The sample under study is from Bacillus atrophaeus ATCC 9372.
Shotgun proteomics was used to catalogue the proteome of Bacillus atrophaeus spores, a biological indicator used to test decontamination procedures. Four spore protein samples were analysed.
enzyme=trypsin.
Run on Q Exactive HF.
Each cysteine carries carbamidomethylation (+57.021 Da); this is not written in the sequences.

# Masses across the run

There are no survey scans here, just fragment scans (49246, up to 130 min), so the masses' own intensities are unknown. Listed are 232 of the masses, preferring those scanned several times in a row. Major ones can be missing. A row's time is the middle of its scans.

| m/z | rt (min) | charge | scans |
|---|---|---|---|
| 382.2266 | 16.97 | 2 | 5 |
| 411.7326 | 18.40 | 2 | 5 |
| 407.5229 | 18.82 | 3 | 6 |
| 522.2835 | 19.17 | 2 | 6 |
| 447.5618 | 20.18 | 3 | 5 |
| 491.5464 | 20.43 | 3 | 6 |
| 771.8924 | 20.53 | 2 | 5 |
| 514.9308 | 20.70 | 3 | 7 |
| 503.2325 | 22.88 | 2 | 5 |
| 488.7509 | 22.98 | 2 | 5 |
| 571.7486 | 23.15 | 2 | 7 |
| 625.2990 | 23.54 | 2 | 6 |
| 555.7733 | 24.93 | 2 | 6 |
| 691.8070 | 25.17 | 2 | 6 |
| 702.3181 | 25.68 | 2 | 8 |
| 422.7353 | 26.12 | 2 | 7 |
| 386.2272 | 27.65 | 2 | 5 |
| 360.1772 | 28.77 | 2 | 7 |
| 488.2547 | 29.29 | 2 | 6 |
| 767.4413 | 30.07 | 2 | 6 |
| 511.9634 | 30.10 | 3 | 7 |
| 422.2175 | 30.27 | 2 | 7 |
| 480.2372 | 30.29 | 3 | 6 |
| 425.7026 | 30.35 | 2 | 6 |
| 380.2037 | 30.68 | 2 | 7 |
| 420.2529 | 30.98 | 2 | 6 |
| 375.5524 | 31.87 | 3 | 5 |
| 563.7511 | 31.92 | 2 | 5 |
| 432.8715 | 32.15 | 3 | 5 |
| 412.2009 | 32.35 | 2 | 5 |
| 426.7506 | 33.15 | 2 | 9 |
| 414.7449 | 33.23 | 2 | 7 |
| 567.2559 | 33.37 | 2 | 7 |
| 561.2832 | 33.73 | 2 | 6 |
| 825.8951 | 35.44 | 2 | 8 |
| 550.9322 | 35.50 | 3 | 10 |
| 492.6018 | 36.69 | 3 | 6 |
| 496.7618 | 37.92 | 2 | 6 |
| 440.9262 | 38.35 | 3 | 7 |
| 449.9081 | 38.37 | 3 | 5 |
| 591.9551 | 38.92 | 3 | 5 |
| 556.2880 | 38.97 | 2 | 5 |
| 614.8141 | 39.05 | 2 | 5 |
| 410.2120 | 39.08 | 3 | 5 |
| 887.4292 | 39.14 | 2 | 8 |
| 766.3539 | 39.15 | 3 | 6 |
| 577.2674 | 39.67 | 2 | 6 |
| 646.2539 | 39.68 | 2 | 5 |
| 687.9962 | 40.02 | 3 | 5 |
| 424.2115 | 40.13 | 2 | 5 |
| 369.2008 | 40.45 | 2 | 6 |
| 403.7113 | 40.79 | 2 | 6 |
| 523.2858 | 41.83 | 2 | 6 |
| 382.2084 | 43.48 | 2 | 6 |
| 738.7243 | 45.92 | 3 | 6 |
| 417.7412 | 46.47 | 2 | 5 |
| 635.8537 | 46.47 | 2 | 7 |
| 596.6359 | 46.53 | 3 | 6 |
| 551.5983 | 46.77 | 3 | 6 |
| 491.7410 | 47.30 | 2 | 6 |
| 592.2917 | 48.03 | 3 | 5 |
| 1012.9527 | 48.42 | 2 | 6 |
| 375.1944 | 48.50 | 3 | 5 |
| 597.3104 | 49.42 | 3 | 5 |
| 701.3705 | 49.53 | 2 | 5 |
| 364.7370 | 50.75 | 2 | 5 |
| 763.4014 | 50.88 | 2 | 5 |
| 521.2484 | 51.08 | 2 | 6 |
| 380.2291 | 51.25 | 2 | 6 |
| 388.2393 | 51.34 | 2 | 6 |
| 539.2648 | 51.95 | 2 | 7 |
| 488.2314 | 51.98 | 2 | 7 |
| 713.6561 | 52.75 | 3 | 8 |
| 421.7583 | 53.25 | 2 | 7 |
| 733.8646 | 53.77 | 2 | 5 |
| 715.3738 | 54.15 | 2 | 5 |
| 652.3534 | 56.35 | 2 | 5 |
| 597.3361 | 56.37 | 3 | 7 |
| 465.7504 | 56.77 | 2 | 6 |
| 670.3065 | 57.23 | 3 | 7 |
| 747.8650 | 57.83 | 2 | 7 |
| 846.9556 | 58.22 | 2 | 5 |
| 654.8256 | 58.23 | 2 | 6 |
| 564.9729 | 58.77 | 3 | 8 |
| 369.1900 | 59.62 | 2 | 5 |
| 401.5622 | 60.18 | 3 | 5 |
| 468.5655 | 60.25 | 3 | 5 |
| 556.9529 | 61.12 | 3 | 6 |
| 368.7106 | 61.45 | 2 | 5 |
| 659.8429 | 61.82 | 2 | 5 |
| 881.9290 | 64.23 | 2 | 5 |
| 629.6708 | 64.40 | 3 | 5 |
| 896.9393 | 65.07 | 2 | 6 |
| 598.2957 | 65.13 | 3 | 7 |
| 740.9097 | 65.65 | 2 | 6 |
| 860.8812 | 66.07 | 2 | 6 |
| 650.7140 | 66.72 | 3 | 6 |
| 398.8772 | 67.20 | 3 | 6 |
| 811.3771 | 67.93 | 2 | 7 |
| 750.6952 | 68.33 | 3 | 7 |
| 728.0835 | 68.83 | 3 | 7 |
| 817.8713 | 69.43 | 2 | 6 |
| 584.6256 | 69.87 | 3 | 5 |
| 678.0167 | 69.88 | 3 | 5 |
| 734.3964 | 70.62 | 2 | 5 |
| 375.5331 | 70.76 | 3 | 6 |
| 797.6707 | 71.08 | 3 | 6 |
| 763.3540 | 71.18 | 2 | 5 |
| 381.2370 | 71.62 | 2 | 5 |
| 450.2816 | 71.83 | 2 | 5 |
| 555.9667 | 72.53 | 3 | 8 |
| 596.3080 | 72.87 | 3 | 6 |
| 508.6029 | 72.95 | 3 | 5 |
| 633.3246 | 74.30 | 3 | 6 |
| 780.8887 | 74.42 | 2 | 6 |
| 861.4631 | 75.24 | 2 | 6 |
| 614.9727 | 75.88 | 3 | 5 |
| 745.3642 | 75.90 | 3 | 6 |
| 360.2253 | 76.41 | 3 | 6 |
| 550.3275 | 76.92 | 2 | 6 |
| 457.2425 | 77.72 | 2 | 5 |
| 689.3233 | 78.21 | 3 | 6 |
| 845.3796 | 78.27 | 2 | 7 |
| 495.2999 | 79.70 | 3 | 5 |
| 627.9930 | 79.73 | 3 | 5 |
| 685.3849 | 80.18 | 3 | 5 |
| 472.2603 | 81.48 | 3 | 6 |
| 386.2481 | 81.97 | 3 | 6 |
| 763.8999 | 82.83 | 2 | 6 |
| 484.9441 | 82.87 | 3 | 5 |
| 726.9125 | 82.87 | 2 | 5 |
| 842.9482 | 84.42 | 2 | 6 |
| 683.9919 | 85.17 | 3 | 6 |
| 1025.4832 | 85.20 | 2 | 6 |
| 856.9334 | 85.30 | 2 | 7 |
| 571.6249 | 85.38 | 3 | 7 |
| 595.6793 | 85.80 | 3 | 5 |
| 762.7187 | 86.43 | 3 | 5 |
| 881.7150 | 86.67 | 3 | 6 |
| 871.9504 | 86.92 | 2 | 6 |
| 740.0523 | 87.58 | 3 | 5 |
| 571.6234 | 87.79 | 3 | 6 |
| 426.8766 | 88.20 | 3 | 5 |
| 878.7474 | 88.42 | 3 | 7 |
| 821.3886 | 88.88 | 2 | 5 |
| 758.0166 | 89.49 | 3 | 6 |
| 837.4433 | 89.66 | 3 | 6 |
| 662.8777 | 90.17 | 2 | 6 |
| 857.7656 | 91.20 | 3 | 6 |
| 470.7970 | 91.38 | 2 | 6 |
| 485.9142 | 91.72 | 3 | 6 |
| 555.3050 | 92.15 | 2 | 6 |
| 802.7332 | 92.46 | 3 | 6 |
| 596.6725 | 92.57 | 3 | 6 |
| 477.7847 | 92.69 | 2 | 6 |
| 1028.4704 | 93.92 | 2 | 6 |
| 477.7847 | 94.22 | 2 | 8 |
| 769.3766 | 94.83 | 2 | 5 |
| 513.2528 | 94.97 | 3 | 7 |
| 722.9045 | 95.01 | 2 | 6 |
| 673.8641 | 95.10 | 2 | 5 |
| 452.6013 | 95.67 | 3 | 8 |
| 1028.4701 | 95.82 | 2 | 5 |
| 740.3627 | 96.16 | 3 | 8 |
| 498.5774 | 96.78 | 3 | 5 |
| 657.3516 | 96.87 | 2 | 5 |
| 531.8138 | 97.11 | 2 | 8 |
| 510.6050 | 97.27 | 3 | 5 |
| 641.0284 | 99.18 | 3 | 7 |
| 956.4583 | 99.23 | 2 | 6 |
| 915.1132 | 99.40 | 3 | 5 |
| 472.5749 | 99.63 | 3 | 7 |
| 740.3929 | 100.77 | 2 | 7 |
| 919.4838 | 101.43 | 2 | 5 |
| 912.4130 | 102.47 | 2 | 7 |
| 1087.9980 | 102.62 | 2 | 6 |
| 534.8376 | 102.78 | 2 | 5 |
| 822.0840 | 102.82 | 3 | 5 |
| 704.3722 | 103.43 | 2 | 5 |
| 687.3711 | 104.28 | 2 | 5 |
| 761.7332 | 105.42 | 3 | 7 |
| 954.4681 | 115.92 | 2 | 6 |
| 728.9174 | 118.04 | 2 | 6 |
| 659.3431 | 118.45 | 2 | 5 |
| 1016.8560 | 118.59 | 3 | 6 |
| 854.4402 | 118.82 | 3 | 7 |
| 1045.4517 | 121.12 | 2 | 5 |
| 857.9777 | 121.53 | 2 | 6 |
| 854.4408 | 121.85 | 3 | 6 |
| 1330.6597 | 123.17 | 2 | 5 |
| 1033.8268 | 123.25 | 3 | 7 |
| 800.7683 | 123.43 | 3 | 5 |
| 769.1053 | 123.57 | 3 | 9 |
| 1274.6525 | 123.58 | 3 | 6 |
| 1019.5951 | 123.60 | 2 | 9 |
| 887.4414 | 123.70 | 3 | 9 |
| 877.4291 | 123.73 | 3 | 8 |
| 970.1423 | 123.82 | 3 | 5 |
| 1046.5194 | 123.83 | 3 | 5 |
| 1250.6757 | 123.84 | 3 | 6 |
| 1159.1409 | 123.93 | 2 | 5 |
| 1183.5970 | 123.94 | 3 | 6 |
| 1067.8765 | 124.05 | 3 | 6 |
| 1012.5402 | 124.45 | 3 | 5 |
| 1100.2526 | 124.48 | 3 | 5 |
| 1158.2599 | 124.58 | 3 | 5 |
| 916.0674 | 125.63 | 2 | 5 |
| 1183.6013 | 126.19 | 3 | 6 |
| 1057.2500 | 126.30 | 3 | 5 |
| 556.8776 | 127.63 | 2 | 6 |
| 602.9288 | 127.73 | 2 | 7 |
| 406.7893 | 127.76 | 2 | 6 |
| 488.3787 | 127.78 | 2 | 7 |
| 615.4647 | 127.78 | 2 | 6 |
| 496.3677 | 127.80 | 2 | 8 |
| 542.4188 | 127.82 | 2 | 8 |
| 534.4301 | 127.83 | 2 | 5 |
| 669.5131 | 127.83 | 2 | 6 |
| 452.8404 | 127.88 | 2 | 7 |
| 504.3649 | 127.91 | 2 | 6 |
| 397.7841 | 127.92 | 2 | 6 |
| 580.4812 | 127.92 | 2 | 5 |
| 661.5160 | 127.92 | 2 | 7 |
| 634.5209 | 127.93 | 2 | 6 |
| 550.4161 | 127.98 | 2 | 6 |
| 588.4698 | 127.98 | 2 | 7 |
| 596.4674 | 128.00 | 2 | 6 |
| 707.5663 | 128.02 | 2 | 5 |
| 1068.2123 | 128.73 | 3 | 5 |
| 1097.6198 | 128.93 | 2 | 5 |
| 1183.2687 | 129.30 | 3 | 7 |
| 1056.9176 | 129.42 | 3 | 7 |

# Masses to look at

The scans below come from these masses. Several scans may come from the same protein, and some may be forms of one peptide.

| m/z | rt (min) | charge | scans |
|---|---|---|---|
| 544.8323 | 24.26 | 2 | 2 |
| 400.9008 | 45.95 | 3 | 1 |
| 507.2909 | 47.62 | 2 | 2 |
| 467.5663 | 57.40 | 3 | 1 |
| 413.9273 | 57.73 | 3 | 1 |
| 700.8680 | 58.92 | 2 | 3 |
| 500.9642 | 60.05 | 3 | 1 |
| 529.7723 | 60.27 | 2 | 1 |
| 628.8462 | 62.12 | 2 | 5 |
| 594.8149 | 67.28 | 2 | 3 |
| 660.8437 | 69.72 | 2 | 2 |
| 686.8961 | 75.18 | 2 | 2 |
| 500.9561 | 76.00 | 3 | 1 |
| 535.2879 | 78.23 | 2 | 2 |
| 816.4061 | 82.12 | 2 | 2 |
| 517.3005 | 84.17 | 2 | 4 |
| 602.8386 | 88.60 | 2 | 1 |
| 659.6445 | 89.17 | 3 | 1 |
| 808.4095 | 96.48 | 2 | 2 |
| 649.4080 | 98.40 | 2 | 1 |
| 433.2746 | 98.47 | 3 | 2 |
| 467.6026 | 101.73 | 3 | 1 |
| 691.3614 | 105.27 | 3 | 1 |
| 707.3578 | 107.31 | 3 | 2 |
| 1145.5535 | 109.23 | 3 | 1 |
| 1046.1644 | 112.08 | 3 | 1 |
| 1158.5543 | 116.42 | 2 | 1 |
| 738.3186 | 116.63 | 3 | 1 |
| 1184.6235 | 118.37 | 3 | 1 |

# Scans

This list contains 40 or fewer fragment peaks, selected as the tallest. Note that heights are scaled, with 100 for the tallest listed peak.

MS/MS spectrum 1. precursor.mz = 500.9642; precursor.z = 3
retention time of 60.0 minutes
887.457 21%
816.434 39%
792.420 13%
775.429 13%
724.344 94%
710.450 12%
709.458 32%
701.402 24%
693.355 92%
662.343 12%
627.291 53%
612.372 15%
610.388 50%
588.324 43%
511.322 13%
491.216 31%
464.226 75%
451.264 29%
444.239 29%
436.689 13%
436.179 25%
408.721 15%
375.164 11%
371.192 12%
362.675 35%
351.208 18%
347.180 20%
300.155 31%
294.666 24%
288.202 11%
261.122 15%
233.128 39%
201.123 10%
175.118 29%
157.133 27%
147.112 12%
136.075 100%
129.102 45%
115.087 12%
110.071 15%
Top candidate: KIAPTVVVPYNTAK
Match probability: 90%
Labelled peaks: 136.075 immonium Y | 693.355 y6 | 610.388 b6 | 129.102 y1-18 | 709.458 b7 | 347.180 y6(2+) | 792.420 y7 | 511.322 b5 | 147.112 y1 | 375.164 internal-PYN | 201.123 y2-17
Likely interfering peptide: IKQELYPYSMAR (3+, m/z 500.26): 175.118 y1 | 464.226 y4 | 612.372 b5 | 627.291 y5 | 724.344 y6 | 775.429 b6

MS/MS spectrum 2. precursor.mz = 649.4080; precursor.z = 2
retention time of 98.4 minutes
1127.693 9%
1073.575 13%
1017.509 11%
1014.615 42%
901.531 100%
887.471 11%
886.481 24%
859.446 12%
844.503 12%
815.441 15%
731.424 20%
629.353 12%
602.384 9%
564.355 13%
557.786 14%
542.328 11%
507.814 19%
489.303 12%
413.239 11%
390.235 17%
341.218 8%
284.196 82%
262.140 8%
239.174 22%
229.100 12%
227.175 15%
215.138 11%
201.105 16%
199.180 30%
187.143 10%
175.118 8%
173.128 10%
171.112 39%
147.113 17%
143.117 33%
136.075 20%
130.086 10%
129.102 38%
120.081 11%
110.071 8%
Top candidate: GLLIGIELVKDK
Match probability: 99%
Labelled peaks: 901.531 y8 | 284.196 b3 | 1014.615 y9 | 171.112 b2 | 129.102 y1-18 | 143.117 a2 | 199.180 internal-LL-28 | 731.424 y6 | 507.814 y9(2+) | 147.113 y1 | 390.235 y3 | 227.175 internal-LL | 564.355 y10(2+) | 844.503 y7 | 489.303 y4 | 413.239 internal-IGIE | 130.086 y1-17 | 602.384 y5 | 1127.693 y10 | 262.140 y2

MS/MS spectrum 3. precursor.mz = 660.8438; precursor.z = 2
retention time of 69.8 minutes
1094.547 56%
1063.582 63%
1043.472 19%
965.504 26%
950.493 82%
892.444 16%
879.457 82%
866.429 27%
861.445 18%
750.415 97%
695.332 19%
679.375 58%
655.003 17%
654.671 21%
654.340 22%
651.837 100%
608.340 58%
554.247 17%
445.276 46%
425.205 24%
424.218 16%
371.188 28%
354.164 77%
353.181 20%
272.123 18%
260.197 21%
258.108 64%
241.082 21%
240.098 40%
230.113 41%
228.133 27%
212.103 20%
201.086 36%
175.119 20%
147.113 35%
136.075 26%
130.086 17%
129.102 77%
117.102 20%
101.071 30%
Top candidate: QELAEAAYGQLK
Match probability: 99%
Labelled peaks: 651.837 prec-18(2+) | 750.415 y7 | 950.493 y9 | 879.457 y8 | 354.164 b3-17 | 129.102 y1-18 | 258.108 b2 | 1063.582 y10 | 679.375 y6 | 608.340 y5 | 445.276 y4 | 230.113 a2 | 240.098 b2-18 | 201.086 internal-AE | 147.113 y1 | 101.071 a1 | 136.075 immonium Y | 425.205 b4-17 | 260.197 y2 | 241.082 b2-17 | 353.181 b3-18 | 695.332 b7-18 | 1043.472 b10-18 | 861.445 y8-18 | 272.123 internal-AEA | 554.247 b5-17 | 130.086 y1-17 | 424.218 b4-18

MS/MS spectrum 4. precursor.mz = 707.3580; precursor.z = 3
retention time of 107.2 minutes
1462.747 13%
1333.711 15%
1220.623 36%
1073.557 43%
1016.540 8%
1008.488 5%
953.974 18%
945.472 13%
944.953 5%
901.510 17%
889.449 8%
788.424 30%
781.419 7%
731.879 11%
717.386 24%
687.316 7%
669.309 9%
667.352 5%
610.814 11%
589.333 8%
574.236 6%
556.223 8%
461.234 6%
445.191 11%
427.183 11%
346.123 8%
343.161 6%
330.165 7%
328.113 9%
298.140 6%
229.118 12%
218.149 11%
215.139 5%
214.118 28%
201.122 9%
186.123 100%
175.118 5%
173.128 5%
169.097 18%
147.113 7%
Top candidate: NVEDTVELFGDIAGAKNEAK
Match probability: 99%
Labelled peaks: 186.123 a2 | 1073.557 y11 | 1220.623 y12 | 788.424 y8 | 214.118 b2 | 717.386 y7 | 953.974 y18(2+) | 901.510 y9 | 1333.711 y13 | 1462.747 y14 | 229.118 internal-VE | 731.879 y14(2+) | 218.149 y2 | 610.814 y12(2+) | 445.191 internal-VEDT | 201.122 y2-17 | 328.113 internal-EDT-18 | 589.333 y5 | 346.123 internal-EDT | 889.449 y17(2+) | 1016.540 y10 | 330.165 y3-17 | 147.113 y1 | 781.419 y15(2+) | 343.161 b3 | 461.234 y4 | 667.352 y13(2+)

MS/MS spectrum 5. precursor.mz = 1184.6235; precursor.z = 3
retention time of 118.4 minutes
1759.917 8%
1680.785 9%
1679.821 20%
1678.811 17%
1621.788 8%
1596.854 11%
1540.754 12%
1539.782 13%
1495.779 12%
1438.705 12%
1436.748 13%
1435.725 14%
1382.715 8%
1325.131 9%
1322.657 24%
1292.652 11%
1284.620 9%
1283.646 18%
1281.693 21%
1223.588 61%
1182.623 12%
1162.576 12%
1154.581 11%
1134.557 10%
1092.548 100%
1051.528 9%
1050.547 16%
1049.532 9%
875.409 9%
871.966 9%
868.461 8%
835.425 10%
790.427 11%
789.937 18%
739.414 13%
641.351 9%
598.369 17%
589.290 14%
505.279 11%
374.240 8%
Top candidate: AARPIMVEGGSIVTLTYLGGELVMPNYNVMGVAK selected as M+1
Match probability: 90%
Labelled peaks: 1092.548 y10 | 1223.588 y11 | 1322.657 y12 | 1281.693 b13 | 1679.821 y16 13C | 789.937 b16-18(2+) | 1678.811 y16 | 1435.725 y13 | 739.414 b7 | 1182.623 b12 | 505.279 y5 | 790.427 b16-17(2+) | 1596.854 b16 | 1051.528 b11-18 | 1049.532 b21-18(2+) | 641.351 b13(2+) | 871.966 b17-17(2+) | 1759.917 b17 | 1621.788 y15 | 374.240 y4 | 868.461 b8 | 1382.715 b14

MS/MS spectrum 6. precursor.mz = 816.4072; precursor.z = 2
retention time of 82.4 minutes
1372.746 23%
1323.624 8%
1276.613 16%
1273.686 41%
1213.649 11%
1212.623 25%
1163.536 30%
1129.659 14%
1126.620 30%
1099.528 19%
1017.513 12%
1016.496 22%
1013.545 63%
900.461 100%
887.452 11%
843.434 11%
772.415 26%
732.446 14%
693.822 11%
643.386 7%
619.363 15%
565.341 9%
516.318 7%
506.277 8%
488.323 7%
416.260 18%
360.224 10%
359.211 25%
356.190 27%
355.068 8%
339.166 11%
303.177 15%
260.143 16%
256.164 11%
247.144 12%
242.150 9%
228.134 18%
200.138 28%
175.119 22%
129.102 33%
Top candidate: NLQIM[+15.9949]EDENLIQR
Match probability: 99%
Labelled peaks: 1163.536 y9 | 200.138 a2 | 356.190 b3 | 1212.623 y10-64 | 175.119 y1 | 1016.496 y8 | 1099.528 y9-64 | 228.134 b2 | 416.260 y3 | 1276.613 y10 | 303.177 y2 | 887.452 y7 | 339.166 b3-17 | 643.386 y5

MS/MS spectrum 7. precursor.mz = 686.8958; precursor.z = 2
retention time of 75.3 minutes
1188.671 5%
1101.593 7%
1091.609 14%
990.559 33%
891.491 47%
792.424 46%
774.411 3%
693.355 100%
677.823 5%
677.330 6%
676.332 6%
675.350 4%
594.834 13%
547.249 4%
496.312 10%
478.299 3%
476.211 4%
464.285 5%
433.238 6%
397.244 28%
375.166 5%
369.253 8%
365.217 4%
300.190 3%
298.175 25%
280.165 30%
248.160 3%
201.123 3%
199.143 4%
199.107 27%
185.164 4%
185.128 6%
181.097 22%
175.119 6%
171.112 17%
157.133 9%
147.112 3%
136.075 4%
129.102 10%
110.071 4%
Compared with scan 1, this peptide measures about 128.09 Da lighter. Shared peaks include that scan's y1, y6 and y7.
Top candidate: IAPTVVVPYNTAK
Match probability: 99%
Labelled peaks: 693.355 y6 | 891.491 y8 | 792.424 y7 | 990.559 y9 | 280.165 internal-PTV-18 | 397.244 internal-PTVV | 199.107 internal-PT | 298.175 internal-PTV | 181.097 internal-PT-18 | 171.112 internal-PT-28 | 1091.609 y10 | 594.834 y11(2+) | 129.102 y1-18 | 496.312 internal-PTVVV | 157.133 a2 | 185.128 b2 | 676.332 y6-17 | 433.238 y4 | 464.285 b5-18 | 375.166 internal-PYN | 365.217 b4-18 | 675.350 y6-18 | 136.075 immonium Y | 476.211 internal-PYNT | 199.143 internal-VV | 547.249 internal-PYNTA | 147.112 y1 | 774.411 y7-18 | 300.190 internal-TVV | 201.123 y2-17

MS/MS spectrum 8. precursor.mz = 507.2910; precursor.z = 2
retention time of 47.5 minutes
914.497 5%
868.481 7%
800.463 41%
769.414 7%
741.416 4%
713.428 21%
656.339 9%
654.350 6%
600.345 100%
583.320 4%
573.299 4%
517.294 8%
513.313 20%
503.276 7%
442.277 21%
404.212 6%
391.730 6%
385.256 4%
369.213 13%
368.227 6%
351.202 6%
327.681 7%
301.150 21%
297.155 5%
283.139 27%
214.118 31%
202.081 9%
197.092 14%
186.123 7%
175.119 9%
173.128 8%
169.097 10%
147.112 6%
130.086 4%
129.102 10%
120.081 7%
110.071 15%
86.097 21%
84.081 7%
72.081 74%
Top candidate: VNSISAGPIR
Match probability: 99%
Labelled peaks: 600.345 y6 | 72.081 immonium V | 800.463 y8 | 214.118 b2 | 283.139 b3-18 | 86.097 immonium L/I | 301.150 b3 | 713.428 y7 | 442.277 y4 | 513.313 y5 | 197.092 b2-17 | 175.119 y1 | 202.081 internal-NS | 186.123 a2 | 368.227 y3-17 | 391.730 y8-18(2+) | 914.497 y9 | 385.256 y3 | 583.320 y6-17

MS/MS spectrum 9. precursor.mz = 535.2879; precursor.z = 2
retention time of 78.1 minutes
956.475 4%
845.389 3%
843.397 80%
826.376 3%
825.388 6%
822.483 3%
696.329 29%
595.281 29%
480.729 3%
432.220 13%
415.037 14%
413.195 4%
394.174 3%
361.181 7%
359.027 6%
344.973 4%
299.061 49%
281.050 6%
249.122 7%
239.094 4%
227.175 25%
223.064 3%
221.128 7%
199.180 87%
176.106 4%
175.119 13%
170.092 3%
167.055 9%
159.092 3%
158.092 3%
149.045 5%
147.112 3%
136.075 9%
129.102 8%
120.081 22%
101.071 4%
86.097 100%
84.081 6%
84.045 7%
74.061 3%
Top candidate: LIFTYAGER
Match probability: 99%
Labelled peaks: 86.097 immonium L/I | 199.180 a2 | 843.397 y7 | 595.281 y5 | 696.329 y6 | 227.175 b2 | 120.081 immonium F | 432.220 y4 | 175.119 y1 | 136.075 immonium Y | 361.181 y3 | 249.122 internal-FT | 221.128 internal-FT-28 | 84.045 immonium E-18 | 825.388 y7-18 | 956.475 y8 | 413.195 y7-18(2+) | 158.092 y1-17 | 74.061 immonium T | 826.376 y7-17

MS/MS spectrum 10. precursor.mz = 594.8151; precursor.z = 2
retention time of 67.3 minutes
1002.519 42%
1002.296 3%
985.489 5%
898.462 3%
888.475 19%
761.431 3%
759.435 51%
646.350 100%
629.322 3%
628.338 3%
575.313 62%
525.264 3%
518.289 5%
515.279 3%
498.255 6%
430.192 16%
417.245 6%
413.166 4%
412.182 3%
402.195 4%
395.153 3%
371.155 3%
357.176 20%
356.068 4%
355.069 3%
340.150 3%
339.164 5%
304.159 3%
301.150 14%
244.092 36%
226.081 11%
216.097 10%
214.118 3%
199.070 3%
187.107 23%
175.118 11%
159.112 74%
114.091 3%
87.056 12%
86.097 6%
Top candidate: SVNELAGTLER
Match probability: 99%
Labelled peaks: 646.350 y6 | 159.112 a2 | 575.313 y5 | 759.435 y7 | 1002.519 y9 | 244.092 internal-NE | 187.107 b2 | 357.176 internal-NEL | 888.475 y8 | 430.192 b4 | 301.150 b3 | 87.056 immonium N | 226.081 internal-NE-18 | 175.118 y1 | 216.097 internal-NE-28 | 417.245 y3 | 86.097 immonium L/I | 985.489 y9-17 | 339.164 internal-NEL-18 | 518.289 y4 | 402.195 a4 | 413.166 b4-17 | 304.159 y2 | 412.182 b4-18 | 629.322 y6-17 | 525.264 b5-18 | 628.338 y6-18 | 214.118 internal-VN

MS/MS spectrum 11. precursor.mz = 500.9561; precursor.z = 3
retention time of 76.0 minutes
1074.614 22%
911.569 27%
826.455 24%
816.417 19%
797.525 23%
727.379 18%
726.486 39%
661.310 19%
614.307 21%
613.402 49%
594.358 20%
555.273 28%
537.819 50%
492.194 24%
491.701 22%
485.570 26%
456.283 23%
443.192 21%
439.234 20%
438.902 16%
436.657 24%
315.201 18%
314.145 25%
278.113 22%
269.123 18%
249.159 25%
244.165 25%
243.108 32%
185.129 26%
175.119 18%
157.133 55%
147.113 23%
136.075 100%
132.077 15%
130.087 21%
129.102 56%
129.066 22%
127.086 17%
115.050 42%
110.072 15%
Top candidate: GGQAIYNALGLKAPK
Match probability: 99%
Labelled peaks: 136.075 immonium Y | 129.102 y1-18 | 157.133 internal-AI-28 | 537.819 y10(2+) | 613.402 y6 | 115.050 b2 | 726.486 y7 | 243.108 b3 | 911.569 y9 | 185.129 internal-AI | 244.165 y2 | 314.145 b4 | 456.283 y9(2+) | 797.525 y8 | 147.113 y1 | 1074.614 y10 | 278.113 internal-YN | 130.087 y1-17 | 594.358 y11(2+) | 315.201 y3

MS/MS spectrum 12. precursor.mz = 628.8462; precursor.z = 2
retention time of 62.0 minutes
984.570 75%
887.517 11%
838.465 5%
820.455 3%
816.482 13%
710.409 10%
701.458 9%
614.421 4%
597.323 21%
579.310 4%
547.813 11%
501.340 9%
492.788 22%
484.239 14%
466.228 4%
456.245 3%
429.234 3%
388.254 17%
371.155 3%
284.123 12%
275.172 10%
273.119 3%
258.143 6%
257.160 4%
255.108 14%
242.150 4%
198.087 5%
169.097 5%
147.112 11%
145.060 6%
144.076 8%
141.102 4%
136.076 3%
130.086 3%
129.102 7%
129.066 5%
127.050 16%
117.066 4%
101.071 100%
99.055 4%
Top candidate: GSQPADSLIIQK
Match probability: 99%
Labelled peaks: 101.071 immonium Q | 984.570 y9 | 492.788 y9(2+) | 597.323 internal-PADSLI | 388.254 y3 | 127.050 b2-18 | 484.239 internal-PADSL | 255.108 b3-18 | 816.482 y7 | 284.123 internal-PAD | 547.813 y10-18(2+) | 887.517 y8 | 147.112 y1 | 275.172 y2 | 501.340 y4 | 701.458 y6 | 129.102 y1-18 | 258.143 y2-17 | 145.060 b2 | 169.097 internal-PA | 141.102 internal-PA-28 | 117.066 a2 | 614.421 y5 | 257.160 y2-18 | 242.150 internal-IQ | 273.119 b3 | 130.086 y1-17 | 371.155 internal-PADS | 429.234 internal-DSLI

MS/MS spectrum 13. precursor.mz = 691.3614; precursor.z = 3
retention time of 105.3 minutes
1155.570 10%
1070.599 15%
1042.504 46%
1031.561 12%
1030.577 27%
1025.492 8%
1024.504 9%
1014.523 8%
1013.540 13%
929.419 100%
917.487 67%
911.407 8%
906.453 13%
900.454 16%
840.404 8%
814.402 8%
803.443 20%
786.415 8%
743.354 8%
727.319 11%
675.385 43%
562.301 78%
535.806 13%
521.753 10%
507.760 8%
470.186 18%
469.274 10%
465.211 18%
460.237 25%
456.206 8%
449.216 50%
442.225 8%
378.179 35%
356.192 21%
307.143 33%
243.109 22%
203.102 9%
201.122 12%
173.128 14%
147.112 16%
Top candidate: TTKEPADADIINQIIAACK
Match probability: 99%
Labelled peaks: 929.419 b9 | 562.301 y5 | 917.487 y8 | 449.216 y4 | 1042.504 b10 | 675.385 y6 | 378.179 y3 | 307.143 y2 | 1030.577 y9 | 460.237 b4 | 243.109 internal-NQ | 356.192 internal-INQ | 803.443 y7 | 470.186 internal-PADAD | 465.211 b9(2+) | 900.454 y8-17 | 147.112 y1 | 1013.540 y9-17 | 521.753 b10(2+) | 469.274 internal-IINQ | 203.102 b2 | 442.225 b4-18 | 911.407 b9-18 | 743.354 b7 | 786.415 y7-17 | 456.206 b9-18(2+)

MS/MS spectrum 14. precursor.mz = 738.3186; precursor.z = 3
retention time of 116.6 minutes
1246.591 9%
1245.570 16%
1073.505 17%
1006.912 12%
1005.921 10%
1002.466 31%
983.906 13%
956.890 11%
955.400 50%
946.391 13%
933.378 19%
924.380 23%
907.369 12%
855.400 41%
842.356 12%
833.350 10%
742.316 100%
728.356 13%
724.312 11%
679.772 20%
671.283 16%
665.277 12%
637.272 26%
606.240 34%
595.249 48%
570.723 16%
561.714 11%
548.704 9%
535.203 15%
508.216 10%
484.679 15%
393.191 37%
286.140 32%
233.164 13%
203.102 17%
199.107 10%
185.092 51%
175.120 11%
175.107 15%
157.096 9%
Top candidate: TTTPEEVGDTAAFLFSDMSR with a calcium ion in place of two protons (+37.947 Da) (unlocalised)
Match probability: 90%
Labelled peaks: 742.316 y6 | 185.092 b2-18 | 955.400 y17(2+) | 595.249 y5 | 855.400 y7 | 393.191 y3 | 286.140 b3-18 | 1002.466 y8 | 637.272 y17(3+) | 203.102 b2 | 1073.505 y9 | 175.107 a2 | 946.391 y17-18(2+) | 842.356 y15(2+) | 175.120 y1 | 724.312 y6-18 | 508.216 y4 | 1005.921 y18(2+) | 833.350 y15-18(2+) | 199.107 internal-TP | 157.096 internal-VG

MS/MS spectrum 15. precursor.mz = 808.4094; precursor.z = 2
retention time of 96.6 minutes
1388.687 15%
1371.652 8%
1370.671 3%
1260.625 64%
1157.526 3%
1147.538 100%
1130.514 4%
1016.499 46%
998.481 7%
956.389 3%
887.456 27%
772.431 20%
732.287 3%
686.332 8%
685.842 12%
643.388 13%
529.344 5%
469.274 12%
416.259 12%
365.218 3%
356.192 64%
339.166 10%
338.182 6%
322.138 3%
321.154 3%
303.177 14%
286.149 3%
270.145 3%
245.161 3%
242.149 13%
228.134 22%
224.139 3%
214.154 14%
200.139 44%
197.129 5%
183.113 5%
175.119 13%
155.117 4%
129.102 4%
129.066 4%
Relative to scan 6, the neutral mass is about 16.00 Da lighter. Shared peaks include scan 6's b2, b3, y1, y2, y3, y5, y7 and y8. Shifted by that mass: that scan's y9 to 1147.538, y10 to 1260.625.
Top candidate: NLQIMEDENLIQR
Match probability: 99%
Labelled peaks: 1147.538 y9 | 356.192 b3 | 1260.625 y10 | 1016.499 y8 | 200.139 a2 | 887.456 y7 | 228.134 b2 | 772.431 y6 | 1388.687 y11 | 214.154 internal-LQ-28 | 303.177 y2 | 643.388 y5 | 242.149 internal-LQ | 175.119 y1 | 685.842 y11-18(2+) | 416.259 y3 | 469.274 b4 | 339.166 b3-17 | 1371.652 y11-17 | 686.332 y11-17(2+) | 998.481 y8-18 | 338.182 b3-18 | 529.344 y4 | 1130.514 y9-17 | 286.149 y2-17 | 1370.671 y11-18

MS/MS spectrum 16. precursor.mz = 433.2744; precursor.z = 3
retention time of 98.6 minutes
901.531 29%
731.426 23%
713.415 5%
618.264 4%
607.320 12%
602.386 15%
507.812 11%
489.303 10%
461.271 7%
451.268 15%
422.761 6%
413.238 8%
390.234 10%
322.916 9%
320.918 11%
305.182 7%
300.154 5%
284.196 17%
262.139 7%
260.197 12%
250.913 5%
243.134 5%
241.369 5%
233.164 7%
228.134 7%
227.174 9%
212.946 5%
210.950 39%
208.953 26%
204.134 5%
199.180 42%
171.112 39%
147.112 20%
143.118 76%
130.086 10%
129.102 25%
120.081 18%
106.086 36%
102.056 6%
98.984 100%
The same neutral mass as scan 2, at another charge and at about the same time. The peaks in common include that scan's y1, y2, y3, y4, y5, y6, y8 and y9(2+).
Top candidate: GLLIGIELVKDK
Match probability: 99%
Labelled peaks: 143.118 a2 | 199.180 internal-LL-28 | 171.112 b2 | 901.531 y8 | 129.102 y1-18 | 731.426 y6 | 147.112 y1 | 284.196 b3 | 451.268 y8(2+) | 602.386 y5 | 507.812 y9(2+) | 489.303 y4 | 390.234 y3 | 130.086 y1-17 | 227.174 internal-LL | 413.238 internal-IGIE | 262.139 y2 | 102.056 immonium E | 422.761 y7(2+) | 300.154 internal-GIE | 713.415 y6-18 | 243.134 internal-IE

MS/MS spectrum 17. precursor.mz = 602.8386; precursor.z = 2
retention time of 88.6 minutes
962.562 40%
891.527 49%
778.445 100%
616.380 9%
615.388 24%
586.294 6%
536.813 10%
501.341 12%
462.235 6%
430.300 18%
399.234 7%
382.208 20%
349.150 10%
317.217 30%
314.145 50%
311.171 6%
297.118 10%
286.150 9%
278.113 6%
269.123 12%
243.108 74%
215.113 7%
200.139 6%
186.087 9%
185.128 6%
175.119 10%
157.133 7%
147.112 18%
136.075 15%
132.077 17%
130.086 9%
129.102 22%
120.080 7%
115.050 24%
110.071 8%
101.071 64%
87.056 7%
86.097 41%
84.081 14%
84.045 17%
Against scan 11, this peptide measures about 296.18 Da lighter. Recurring here: scan 11's b2, b3, b4 and y1. Moved by the same mass: that scan's y6 to 317.217 (y3 here), y7 to 430.300 (y4 here), y8 to 501.341 (y5 here), y9 to 615.388 (y6 here), y10 to 778.445 (y7 here).
Top candidate: GGQAIYNALGLK
Match probability: 99%
Labelled peaks: 778.445 y7 | 243.108 b3 | 101.071 immonium Q | 314.145 b4 | 891.527 y8 | 86.097 immonium L/I | 962.562 y9 | 317.217 y3 | 115.050 b2 | 615.388 y6 | 129.102 y1-18 | 147.112 y1 | 430.300 y4 | 84.045 immonium Q-17 | 136.075 immonium Y | 84.081 immonium K-17 | 501.341 y5 | 349.150 internal-YNA | 297.118 b4-17 | 286.150 a4 | 130.086 y1-17 | 186.087 internal-GQ | 87.056 a2 | 157.133 internal-AI-28 | 215.113 a3 | 185.128 internal-AI | 278.113 internal-YN | 462.235 internal-AIYN

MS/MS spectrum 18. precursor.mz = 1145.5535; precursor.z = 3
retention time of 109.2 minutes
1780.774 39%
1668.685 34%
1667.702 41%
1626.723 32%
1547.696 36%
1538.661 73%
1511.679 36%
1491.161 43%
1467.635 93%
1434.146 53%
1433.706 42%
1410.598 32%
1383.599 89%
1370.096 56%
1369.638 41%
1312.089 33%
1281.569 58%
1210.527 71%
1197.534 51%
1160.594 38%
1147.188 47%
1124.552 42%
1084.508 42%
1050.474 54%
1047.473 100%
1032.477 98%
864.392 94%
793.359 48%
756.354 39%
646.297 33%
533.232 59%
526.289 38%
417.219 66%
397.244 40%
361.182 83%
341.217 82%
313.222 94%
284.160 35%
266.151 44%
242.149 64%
Top candidate: IAGVIDKDATFGLYENTDKGEFWAFNDNAGR
Match probability: 90%
Labelled peaks: 864.392 y8 | 313.222 a4 | 1383.599 y12 | 341.217 b4 | 417.219 y4 | 242.149 b3 | 1050.474 y9 | 1197.534 y10 | 793.359 y7 | 1491.161 y26(2+) | 756.354 y13(2+) | 1547.696 y27(2+) | 1511.679 y13 | 1312.089 y23(2+) | 646.297 y6 | 1626.723 y14

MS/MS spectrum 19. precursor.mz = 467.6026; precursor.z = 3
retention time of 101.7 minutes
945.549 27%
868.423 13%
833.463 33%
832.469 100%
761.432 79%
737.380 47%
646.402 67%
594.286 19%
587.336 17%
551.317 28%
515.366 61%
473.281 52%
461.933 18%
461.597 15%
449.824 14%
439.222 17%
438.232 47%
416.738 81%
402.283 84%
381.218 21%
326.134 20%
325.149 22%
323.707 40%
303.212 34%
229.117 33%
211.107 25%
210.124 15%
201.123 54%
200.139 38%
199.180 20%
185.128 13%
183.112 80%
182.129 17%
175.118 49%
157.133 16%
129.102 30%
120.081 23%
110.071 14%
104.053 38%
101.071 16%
Top candidate: QVDLIADMLVKR
Match probability: 99%
Labelled peaks: 832.469 y7 | 402.283 y3 | 416.738 y7(2+) | 761.432 y6 | 646.402 y5 | 515.366 y4 | 201.123 internal-DL-28 | 473.281 y8(2+) | 175.118 y1 | 438.232 b4-18 | 737.380 b7-18 | 323.707 y5(2+) | 200.139 a2 | 104.053 immonium M | 303.212 y2 | 229.117 internal-DL | 551.317 b5-18 | 945.549 y8 | 211.107 b2-17 | 325.149 b3-18 | 381.218 y6(2+) | 326.134 b3-17 | 461.933 prec-17(3+) | 439.222 b4-17 | 587.336 y10(2+) | 101.071 a1 | 157.133 internal-IA-28 | 461.597 prec-18(3+) | 210.124 b2-18 | 185.128 internal-IA | 868.423 b8-18

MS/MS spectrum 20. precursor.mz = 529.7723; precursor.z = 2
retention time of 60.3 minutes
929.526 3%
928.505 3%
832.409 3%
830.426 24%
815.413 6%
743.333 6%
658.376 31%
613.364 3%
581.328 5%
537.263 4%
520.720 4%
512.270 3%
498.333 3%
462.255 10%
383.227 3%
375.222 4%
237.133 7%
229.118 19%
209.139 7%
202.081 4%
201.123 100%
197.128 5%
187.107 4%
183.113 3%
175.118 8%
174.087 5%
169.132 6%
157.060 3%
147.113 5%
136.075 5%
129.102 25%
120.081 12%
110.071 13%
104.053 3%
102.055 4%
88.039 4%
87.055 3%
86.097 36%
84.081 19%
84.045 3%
Top candidate: DIGDPVSVEK
Match probability: 99%
Labelled peaks: 201.123 a2 | 86.097 immonium L/I | 658.376 y6 | 129.102 y1-18 | 830.426 y8 | 84.081 immonium K-17 | 229.118 b2 | 462.255 y4 | 169.132 internal-PV-28 | 147.113 y1 | 197.128 internal-PV | 102.055 immonium E | 88.039 a1 | 375.222 y3 | 187.107 internal-VS | 512.270 internal-PVSVE | 84.045 immonium E-18 | 383.227 internal-PVSV

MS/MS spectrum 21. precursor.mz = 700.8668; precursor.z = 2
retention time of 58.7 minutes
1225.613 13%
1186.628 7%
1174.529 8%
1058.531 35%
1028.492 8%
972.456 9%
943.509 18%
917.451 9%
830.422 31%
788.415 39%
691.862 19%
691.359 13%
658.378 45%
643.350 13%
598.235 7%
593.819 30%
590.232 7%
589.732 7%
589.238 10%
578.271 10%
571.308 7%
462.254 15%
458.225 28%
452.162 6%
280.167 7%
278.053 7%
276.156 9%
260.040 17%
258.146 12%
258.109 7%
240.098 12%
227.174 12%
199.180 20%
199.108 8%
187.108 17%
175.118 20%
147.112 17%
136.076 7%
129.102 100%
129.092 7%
Relative to scan 20, the neutral mass is about 342.19 Da heavier. The peaks in common include scan 20's y1, y4, y6 and y8. Moved by the same mass: that scan's b2 to 571.308 (b5 here).
Top candidate: DVKDIGDPVSVEK
Match probability: 99%
Labelled peaks: 129.102 y1-18 | 658.378 y6 | 1058.531 y10 | 830.422 y8 | 593.819 y11(2+) | 458.225 b4 | 691.862 prec-18(2+) | 943.509 y9 | 187.108 a2 | 147.112 y1 | 462.254 y4 | 643.350 y12(2+) | 258.146 y2-18 | 276.156 y2 | 571.308 b5 | 1186.628 y11

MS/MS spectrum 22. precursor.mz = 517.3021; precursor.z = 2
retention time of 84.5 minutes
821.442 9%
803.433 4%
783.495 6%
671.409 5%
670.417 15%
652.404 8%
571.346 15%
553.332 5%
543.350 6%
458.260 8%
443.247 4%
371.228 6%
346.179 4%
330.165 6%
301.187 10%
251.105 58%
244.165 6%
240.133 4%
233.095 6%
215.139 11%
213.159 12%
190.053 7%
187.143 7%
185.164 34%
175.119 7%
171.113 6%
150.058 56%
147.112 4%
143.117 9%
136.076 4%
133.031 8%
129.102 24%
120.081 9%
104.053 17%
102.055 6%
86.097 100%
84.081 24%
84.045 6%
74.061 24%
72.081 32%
Top candidate: VLKESILTM
Match probability: 99%
Labelled peaks: 86.097 immonium L/I | 251.105 y2 | 150.058 y1 | 185.164 a2 | 72.081 immonium V | 74.061 immonium T | 84.081 immonium K-17 | 104.053 immonium M | 670.417 b6 | 213.159 b2 | 215.139 internal-LT | 821.442 y7 | 652.404 b6-18 | 458.260 internal-LKES | 187.143 internal-LT-28 | 102.055 immonium E | 783.495 b7 | 371.228 internal-LKE | 84.045 immonium E-18 | 233.095 y2-18 | 330.165 internal-ESI | 346.179 y3-18 | 803.433 y7-18 | 443.247 internal-ESIL

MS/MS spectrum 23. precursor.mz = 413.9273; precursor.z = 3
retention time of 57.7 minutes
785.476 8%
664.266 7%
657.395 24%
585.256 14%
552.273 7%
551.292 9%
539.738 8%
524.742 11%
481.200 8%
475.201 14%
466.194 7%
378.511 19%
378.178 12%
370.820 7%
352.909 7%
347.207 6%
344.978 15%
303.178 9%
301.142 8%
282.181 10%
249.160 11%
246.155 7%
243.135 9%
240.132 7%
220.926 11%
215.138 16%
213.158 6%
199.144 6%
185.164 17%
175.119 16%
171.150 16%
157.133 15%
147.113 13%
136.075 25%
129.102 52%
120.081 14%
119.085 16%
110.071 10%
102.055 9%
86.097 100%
Top candidate: IELVKPISAAAK
Match probability: 75%
Labelled peaks: 86.097 immonium L/I | 129.102 y1-18 | 657.395 y7 | 215.138 a2 | 147.113 y1 | 102.055 immonium E | 243.135 b2 | 785.476 y8

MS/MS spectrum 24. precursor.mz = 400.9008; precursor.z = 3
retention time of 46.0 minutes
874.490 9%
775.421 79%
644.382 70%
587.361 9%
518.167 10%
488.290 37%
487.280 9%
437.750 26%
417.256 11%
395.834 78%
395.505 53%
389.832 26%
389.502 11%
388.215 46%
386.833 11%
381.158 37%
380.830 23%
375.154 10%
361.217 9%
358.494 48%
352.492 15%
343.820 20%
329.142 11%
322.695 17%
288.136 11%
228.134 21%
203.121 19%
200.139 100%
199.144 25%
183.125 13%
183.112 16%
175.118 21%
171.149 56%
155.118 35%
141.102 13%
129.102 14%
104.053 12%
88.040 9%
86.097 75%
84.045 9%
Top candidate: NIVVMGVANKR
Match probability: 99%
Labelled peaks: 200.139 a2 | 775.421 y7 | 86.097 immonium L/I | 644.382 y6 | 171.149 internal-VV-28 | 388.215 y7(2+) | 488.290 y4 | 437.750 y8(2+) | 199.144 internal-VV | 228.134 b2 | 175.118 y1 | 322.695 y6(2+) | 104.053 immonium M | 417.256 y3 | 288.136 internal-VMG | 874.490 y8 | 487.280 y9(2+) | 587.361 y5

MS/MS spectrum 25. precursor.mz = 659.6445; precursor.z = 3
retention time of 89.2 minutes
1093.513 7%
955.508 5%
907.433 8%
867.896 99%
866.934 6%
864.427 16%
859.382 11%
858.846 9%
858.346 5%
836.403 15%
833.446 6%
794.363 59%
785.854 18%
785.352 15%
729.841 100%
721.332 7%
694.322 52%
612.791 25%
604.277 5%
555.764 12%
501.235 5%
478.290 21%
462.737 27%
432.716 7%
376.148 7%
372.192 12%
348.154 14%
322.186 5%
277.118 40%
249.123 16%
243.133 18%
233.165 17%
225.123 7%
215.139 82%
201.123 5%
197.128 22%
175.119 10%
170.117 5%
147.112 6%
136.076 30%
Top candidate: EIFEAYNGEAPYDRFR
Match probability: 99%
Labelled peaks: 729.841 y12(2+) | 867.896 y14(2+) | 215.139 a2 | 794.363 y13(2+) | 694.322 y11(2+) | 277.118 internal-FE | 136.076 immonium Y | 462.737 y7(2+) | 612.791 y10(2+) | 478.290 y3 | 785.854 y13-17(2+) | 243.133 b2 | 249.123 internal-FE-28 | 785.352 y13-18(2+) | 836.403 y6-17 | 348.154 internal-FEA | 555.764 y9(2+) | 372.192 b3-18 | 859.382 y14-17(2+) | 175.119 y1 | 907.433 y7-17 | 1093.513 y9-17 | 376.148 internal-PYD | 721.332 y12-17(2+) | 225.123 b2-18 | 501.235 b4-18 | 322.186 y2 | 604.277 y10-17(2+)

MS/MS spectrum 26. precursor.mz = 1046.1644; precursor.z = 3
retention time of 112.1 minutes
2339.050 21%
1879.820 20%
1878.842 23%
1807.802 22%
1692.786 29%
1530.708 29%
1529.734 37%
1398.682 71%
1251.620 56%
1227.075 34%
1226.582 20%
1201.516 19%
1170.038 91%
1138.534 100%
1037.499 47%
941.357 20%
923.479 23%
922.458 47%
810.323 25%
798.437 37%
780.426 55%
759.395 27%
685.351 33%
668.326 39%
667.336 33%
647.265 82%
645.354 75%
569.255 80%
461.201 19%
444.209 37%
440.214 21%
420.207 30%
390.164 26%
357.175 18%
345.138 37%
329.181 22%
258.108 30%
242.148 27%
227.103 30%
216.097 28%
Top candidate: QLSQEVIPEYAADYMFITDYNPKGESK
Match probability: 99%
Labelled peaks: 1138.534 y10 | 1170.038 y20(2+) | 647.265 internal-PEYAAD | 569.255 b5-17 | 645.354 y6 | 1398.682 y12 | 1251.620 y11 | 780.426 b7-18 | 922.458 y8 | 1037.499 y9 | 668.326 b6-17 | 1529.734 y13 | 345.138 internal-SQE | 798.437 b7 | 444.209 internal-SQEV | 1227.075 y21(2+) 13C | 685.351 b6 | 667.336 b6-18 | 420.207 y4 | 227.103 internal-PE | 258.108 internal-QE | 1692.786 y14 | 216.097 internal-SQ | 242.148 b2 | 759.395 y7 | 390.164 internal-PEY | 1878.842 y16 | 329.181 b3 | 1807.802 y15 | 440.214 b4-17 | 2339.050 y20 | 1226.582 y21(2+) | 461.201 internal-PEYA | 357.175 internal-QEV

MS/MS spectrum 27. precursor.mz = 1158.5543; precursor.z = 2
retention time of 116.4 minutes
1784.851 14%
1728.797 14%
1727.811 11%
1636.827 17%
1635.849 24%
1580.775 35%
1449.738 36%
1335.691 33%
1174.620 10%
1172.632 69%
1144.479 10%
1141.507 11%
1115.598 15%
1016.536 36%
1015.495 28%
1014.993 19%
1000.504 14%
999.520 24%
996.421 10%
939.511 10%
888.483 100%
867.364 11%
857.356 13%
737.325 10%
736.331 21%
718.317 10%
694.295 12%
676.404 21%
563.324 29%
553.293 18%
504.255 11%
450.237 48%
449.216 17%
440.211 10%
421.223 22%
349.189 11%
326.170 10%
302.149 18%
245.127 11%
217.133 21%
Top candidate: TGEPFGFMNYGVQPDIITMAK
Match probability: 99%
Labelled peaks: 888.483 y8 | 1172.632 y11 | 450.237 y4 | 1449.738 y13 | 1016.536 y9 | 1580.775 y14 | 1335.691 y12 | 563.324 y5 | 1015.495 y18(2+) 13C | 999.520 y9-17 | 736.331 b7 | 217.133 internal-PF-28 | 676.404 y6 | 1014.993 y18(2+) | 302.149 internal-PFG | 449.216 internal-PFGF | 1115.598 y10 | 1784.851 y16 | 694.295 internal-PFGFMN | 349.189 y3 | 245.127 internal-PF | 867.364 b8 | 440.211 internal-VQPD | 326.170 internal-PDI | 1144.479 b10 | 718.317 b7-18

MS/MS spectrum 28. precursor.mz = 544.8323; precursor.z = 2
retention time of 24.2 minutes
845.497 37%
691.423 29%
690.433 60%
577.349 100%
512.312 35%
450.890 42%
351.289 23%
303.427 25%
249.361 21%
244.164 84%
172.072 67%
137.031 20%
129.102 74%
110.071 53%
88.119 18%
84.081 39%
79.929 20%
Top candidate: GNVKIPVHPK
Match probability: 90%
Labelled peaks: 577.349 y5 | 244.164 y2 | 129.102 y1-18 | 172.072 b2 | 690.433 y6 | 110.071 immonium H | 84.081 immonium K-17 | 845.497 b8 | 512.312 b5 | 691.423 b7-17

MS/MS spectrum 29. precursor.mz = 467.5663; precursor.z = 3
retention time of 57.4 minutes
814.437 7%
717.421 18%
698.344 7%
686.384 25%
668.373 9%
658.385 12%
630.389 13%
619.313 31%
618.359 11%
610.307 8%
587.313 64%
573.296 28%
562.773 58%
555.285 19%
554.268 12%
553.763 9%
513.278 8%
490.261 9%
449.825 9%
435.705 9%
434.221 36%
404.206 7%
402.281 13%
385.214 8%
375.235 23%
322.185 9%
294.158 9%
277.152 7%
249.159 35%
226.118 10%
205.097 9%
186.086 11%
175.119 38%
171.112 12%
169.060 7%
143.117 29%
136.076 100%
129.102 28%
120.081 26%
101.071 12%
Top candidate: YLAADLGKENIR with a calcium ion in place of two protons (+37.947 Da) (unlocalised)
Match probability: 40%
Labelled peaks: 136.076 immonium Y | 562.773 y10(2+) | 175.119 y1 | 434.221 y7(2+) | 249.159 a2 | 619.313 y11(2+) | 143.117 internal-LG-28 | 554.268 y10-18(2+) 13C | 171.112 internal-LG | 553.763 y10-18(2+) | 385.214 y3-17 | 610.307 y11-18(2+) | 814.437 b8-18 | 277.152 b2

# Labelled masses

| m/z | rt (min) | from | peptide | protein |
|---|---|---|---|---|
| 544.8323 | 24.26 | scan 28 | GNVKIPVHPK | ABC transporter ferrioxamine binding lipoprotein (A0ABM5M2Q3) |
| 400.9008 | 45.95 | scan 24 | NIVVMGVANKR | Enoyl-[acyl-carrier-protein] reductase [NADH] (A0ABN3Z797) |
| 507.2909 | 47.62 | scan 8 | VNSISAGPIR | Enoyl-[acyl-carrier-protein] reductase [NADH] (A0ABN3Z797) |
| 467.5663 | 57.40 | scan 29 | YLAADLGKENIR with a calcium ion in place of two protons (+37.947 Da) (unlocalised) (only a guess) | Enoyl-[acyl-carrier-protein] reductase [NADH] (A0ABN3Z797), if the peptide is right |
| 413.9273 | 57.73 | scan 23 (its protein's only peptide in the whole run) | IELVKPISAAAK (uncertain) | cheB, if the peptide is right (rests on one peptide) |
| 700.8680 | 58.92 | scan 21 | DVKDIGDPVSVEK | ABC transporter ferrioxamine binding lipoprotein (A0ABM5M2Q3) |
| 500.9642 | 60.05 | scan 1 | KIAPTVVVPYNTAK | ABC transporter ferrioxamine binding lipoprotein (A0ABM5M2Q3) |
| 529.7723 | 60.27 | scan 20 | DIGDPVSVEK | ABC transporter ferrioxamine binding lipoprotein (A0ABM5M2Q3) |
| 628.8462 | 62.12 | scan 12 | GSQPADSLIIQK | Aminotransferase (A0ABM5LUG0) |
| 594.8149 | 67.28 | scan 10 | SVNELAGTLER | Enoyl-[acyl-carrier-protein] reductase [NADH] (A0ABN3Z797) |
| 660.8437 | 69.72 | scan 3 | QELAEAAYGQLK | Aminotransferase (A0ABM5LUG0) |
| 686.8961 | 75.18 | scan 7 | IAPTVVVPYNTAK | ABC transporter ferrioxamine binding lipoprotein (A0ABM5M2Q3) |
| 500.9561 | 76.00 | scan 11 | GGQAIYNALGLKAPK | ABC transporter ferrioxamine binding lipoprotein (A0ABM5M2Q3) |
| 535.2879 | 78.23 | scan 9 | LIFTYAGER | Enoyl-[acyl-carrier-protein] reductase [NADH] (A0ABN3Z797) |
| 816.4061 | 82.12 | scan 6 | NLQIM[+15.9949]EDENLIQR | Aminotransferase (A0ABM5LUG0) |
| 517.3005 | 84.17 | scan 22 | VLKESILTM | Aminotransferase (A0ABM5LUG0) |
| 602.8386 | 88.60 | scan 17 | GGQAIYNALGLK | ABC transporter ferrioxamine binding lipoprotein (A0ABM5M2Q3) |
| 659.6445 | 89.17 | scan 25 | EIFEAYNGEAPYDRFR | Aminotransferase (A0ABM5LUG0) |
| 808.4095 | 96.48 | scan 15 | NLQIMEDENLIQR | Aminotransferase (A0ABM5LUG0) |
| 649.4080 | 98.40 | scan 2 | GLLIGIELVKDK | Aminotransferase (A0ABM5LUG0) |
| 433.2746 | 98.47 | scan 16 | GLLIGIELVKDK | Aminotransferase (A0ABM5LUG0) |
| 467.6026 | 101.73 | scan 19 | QVDLIADMLVKR | ABC transporter ferrioxamine binding lipoprotein (A0ABM5M2Q3) |
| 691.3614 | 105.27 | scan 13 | TTKEPADADIINQIIAACK | Aminotransferase (A0ABM5LUG0) |
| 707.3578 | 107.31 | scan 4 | NVEDTVELFGDIAGAKNEAK | ABC transporter ferrioxamine binding lipoprotein (A0ABM5M2Q3) |
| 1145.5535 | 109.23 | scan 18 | IAGVIDKDATFGLYENTDKGEFWAFNDNAGR | ABC transporter ferrioxamine binding lipoprotein (A0ABM5M2Q3) |
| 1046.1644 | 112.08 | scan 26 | QLSQEVIPEYAADYMFITDYNPKGESK | ABC transporter ferrioxamine binding lipoprotein (A0ABM5M2Q3) |
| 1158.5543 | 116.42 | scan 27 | TGEPFGFMNYGVQPDIITMAK | Aminotransferase (A0ABM5LUG0) |
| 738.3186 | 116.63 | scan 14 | TTTPEEVGDTAAFLFSDMSR, carrying a calcium ion in place of two protons (+37.947 Da) at an undetermined site | Enoyl-[acyl-carrier-protein] reductase [NADH] (A0ABN3Z797) |
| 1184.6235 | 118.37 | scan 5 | AARPIMVEGGSIVTLTYLGGELVMPNYNVMGVAK selected as M+1 | Enoyl-[acyl-carrier-protein] reductase [NADH] (A0ABN3Z797) |

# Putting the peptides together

- Scans 1, 4, 7, 11, 17, 18, 19, 20, 21, 26 and 28: 11 peptides of ABC transporter ferrioxamine binding lipoprotein (BATR1942_17840, A0ABM5M2Q3). These scans cover residues 50-59, 96-108, 130-163, 180-225, 239-265 and 306-317 of its 323 residues.
- Scans 2, 3, 6, 12, 13, 15, 16, 22, 25 and 27: 8 peptides of Aminotransferase (BATR1942_02230, A0ABM5LUG0). These scans cover residues 22-33, 64-75, 256-276, 293-308, 326-338, 366-396 and 435-443 of its 443 residues.
- Scans 5, 8, 9, 10, 14 and 24: 6 peptides of Enoyl-[acyl-carrier-protein] reductase [NADH] (BATR1942_03505, A0ABN3Z797). These scans cover residues 9-19, 36-44, 48-58, 132-165, 186-195 and 221-240 of its 258 residues. Scan 29 may belong here too.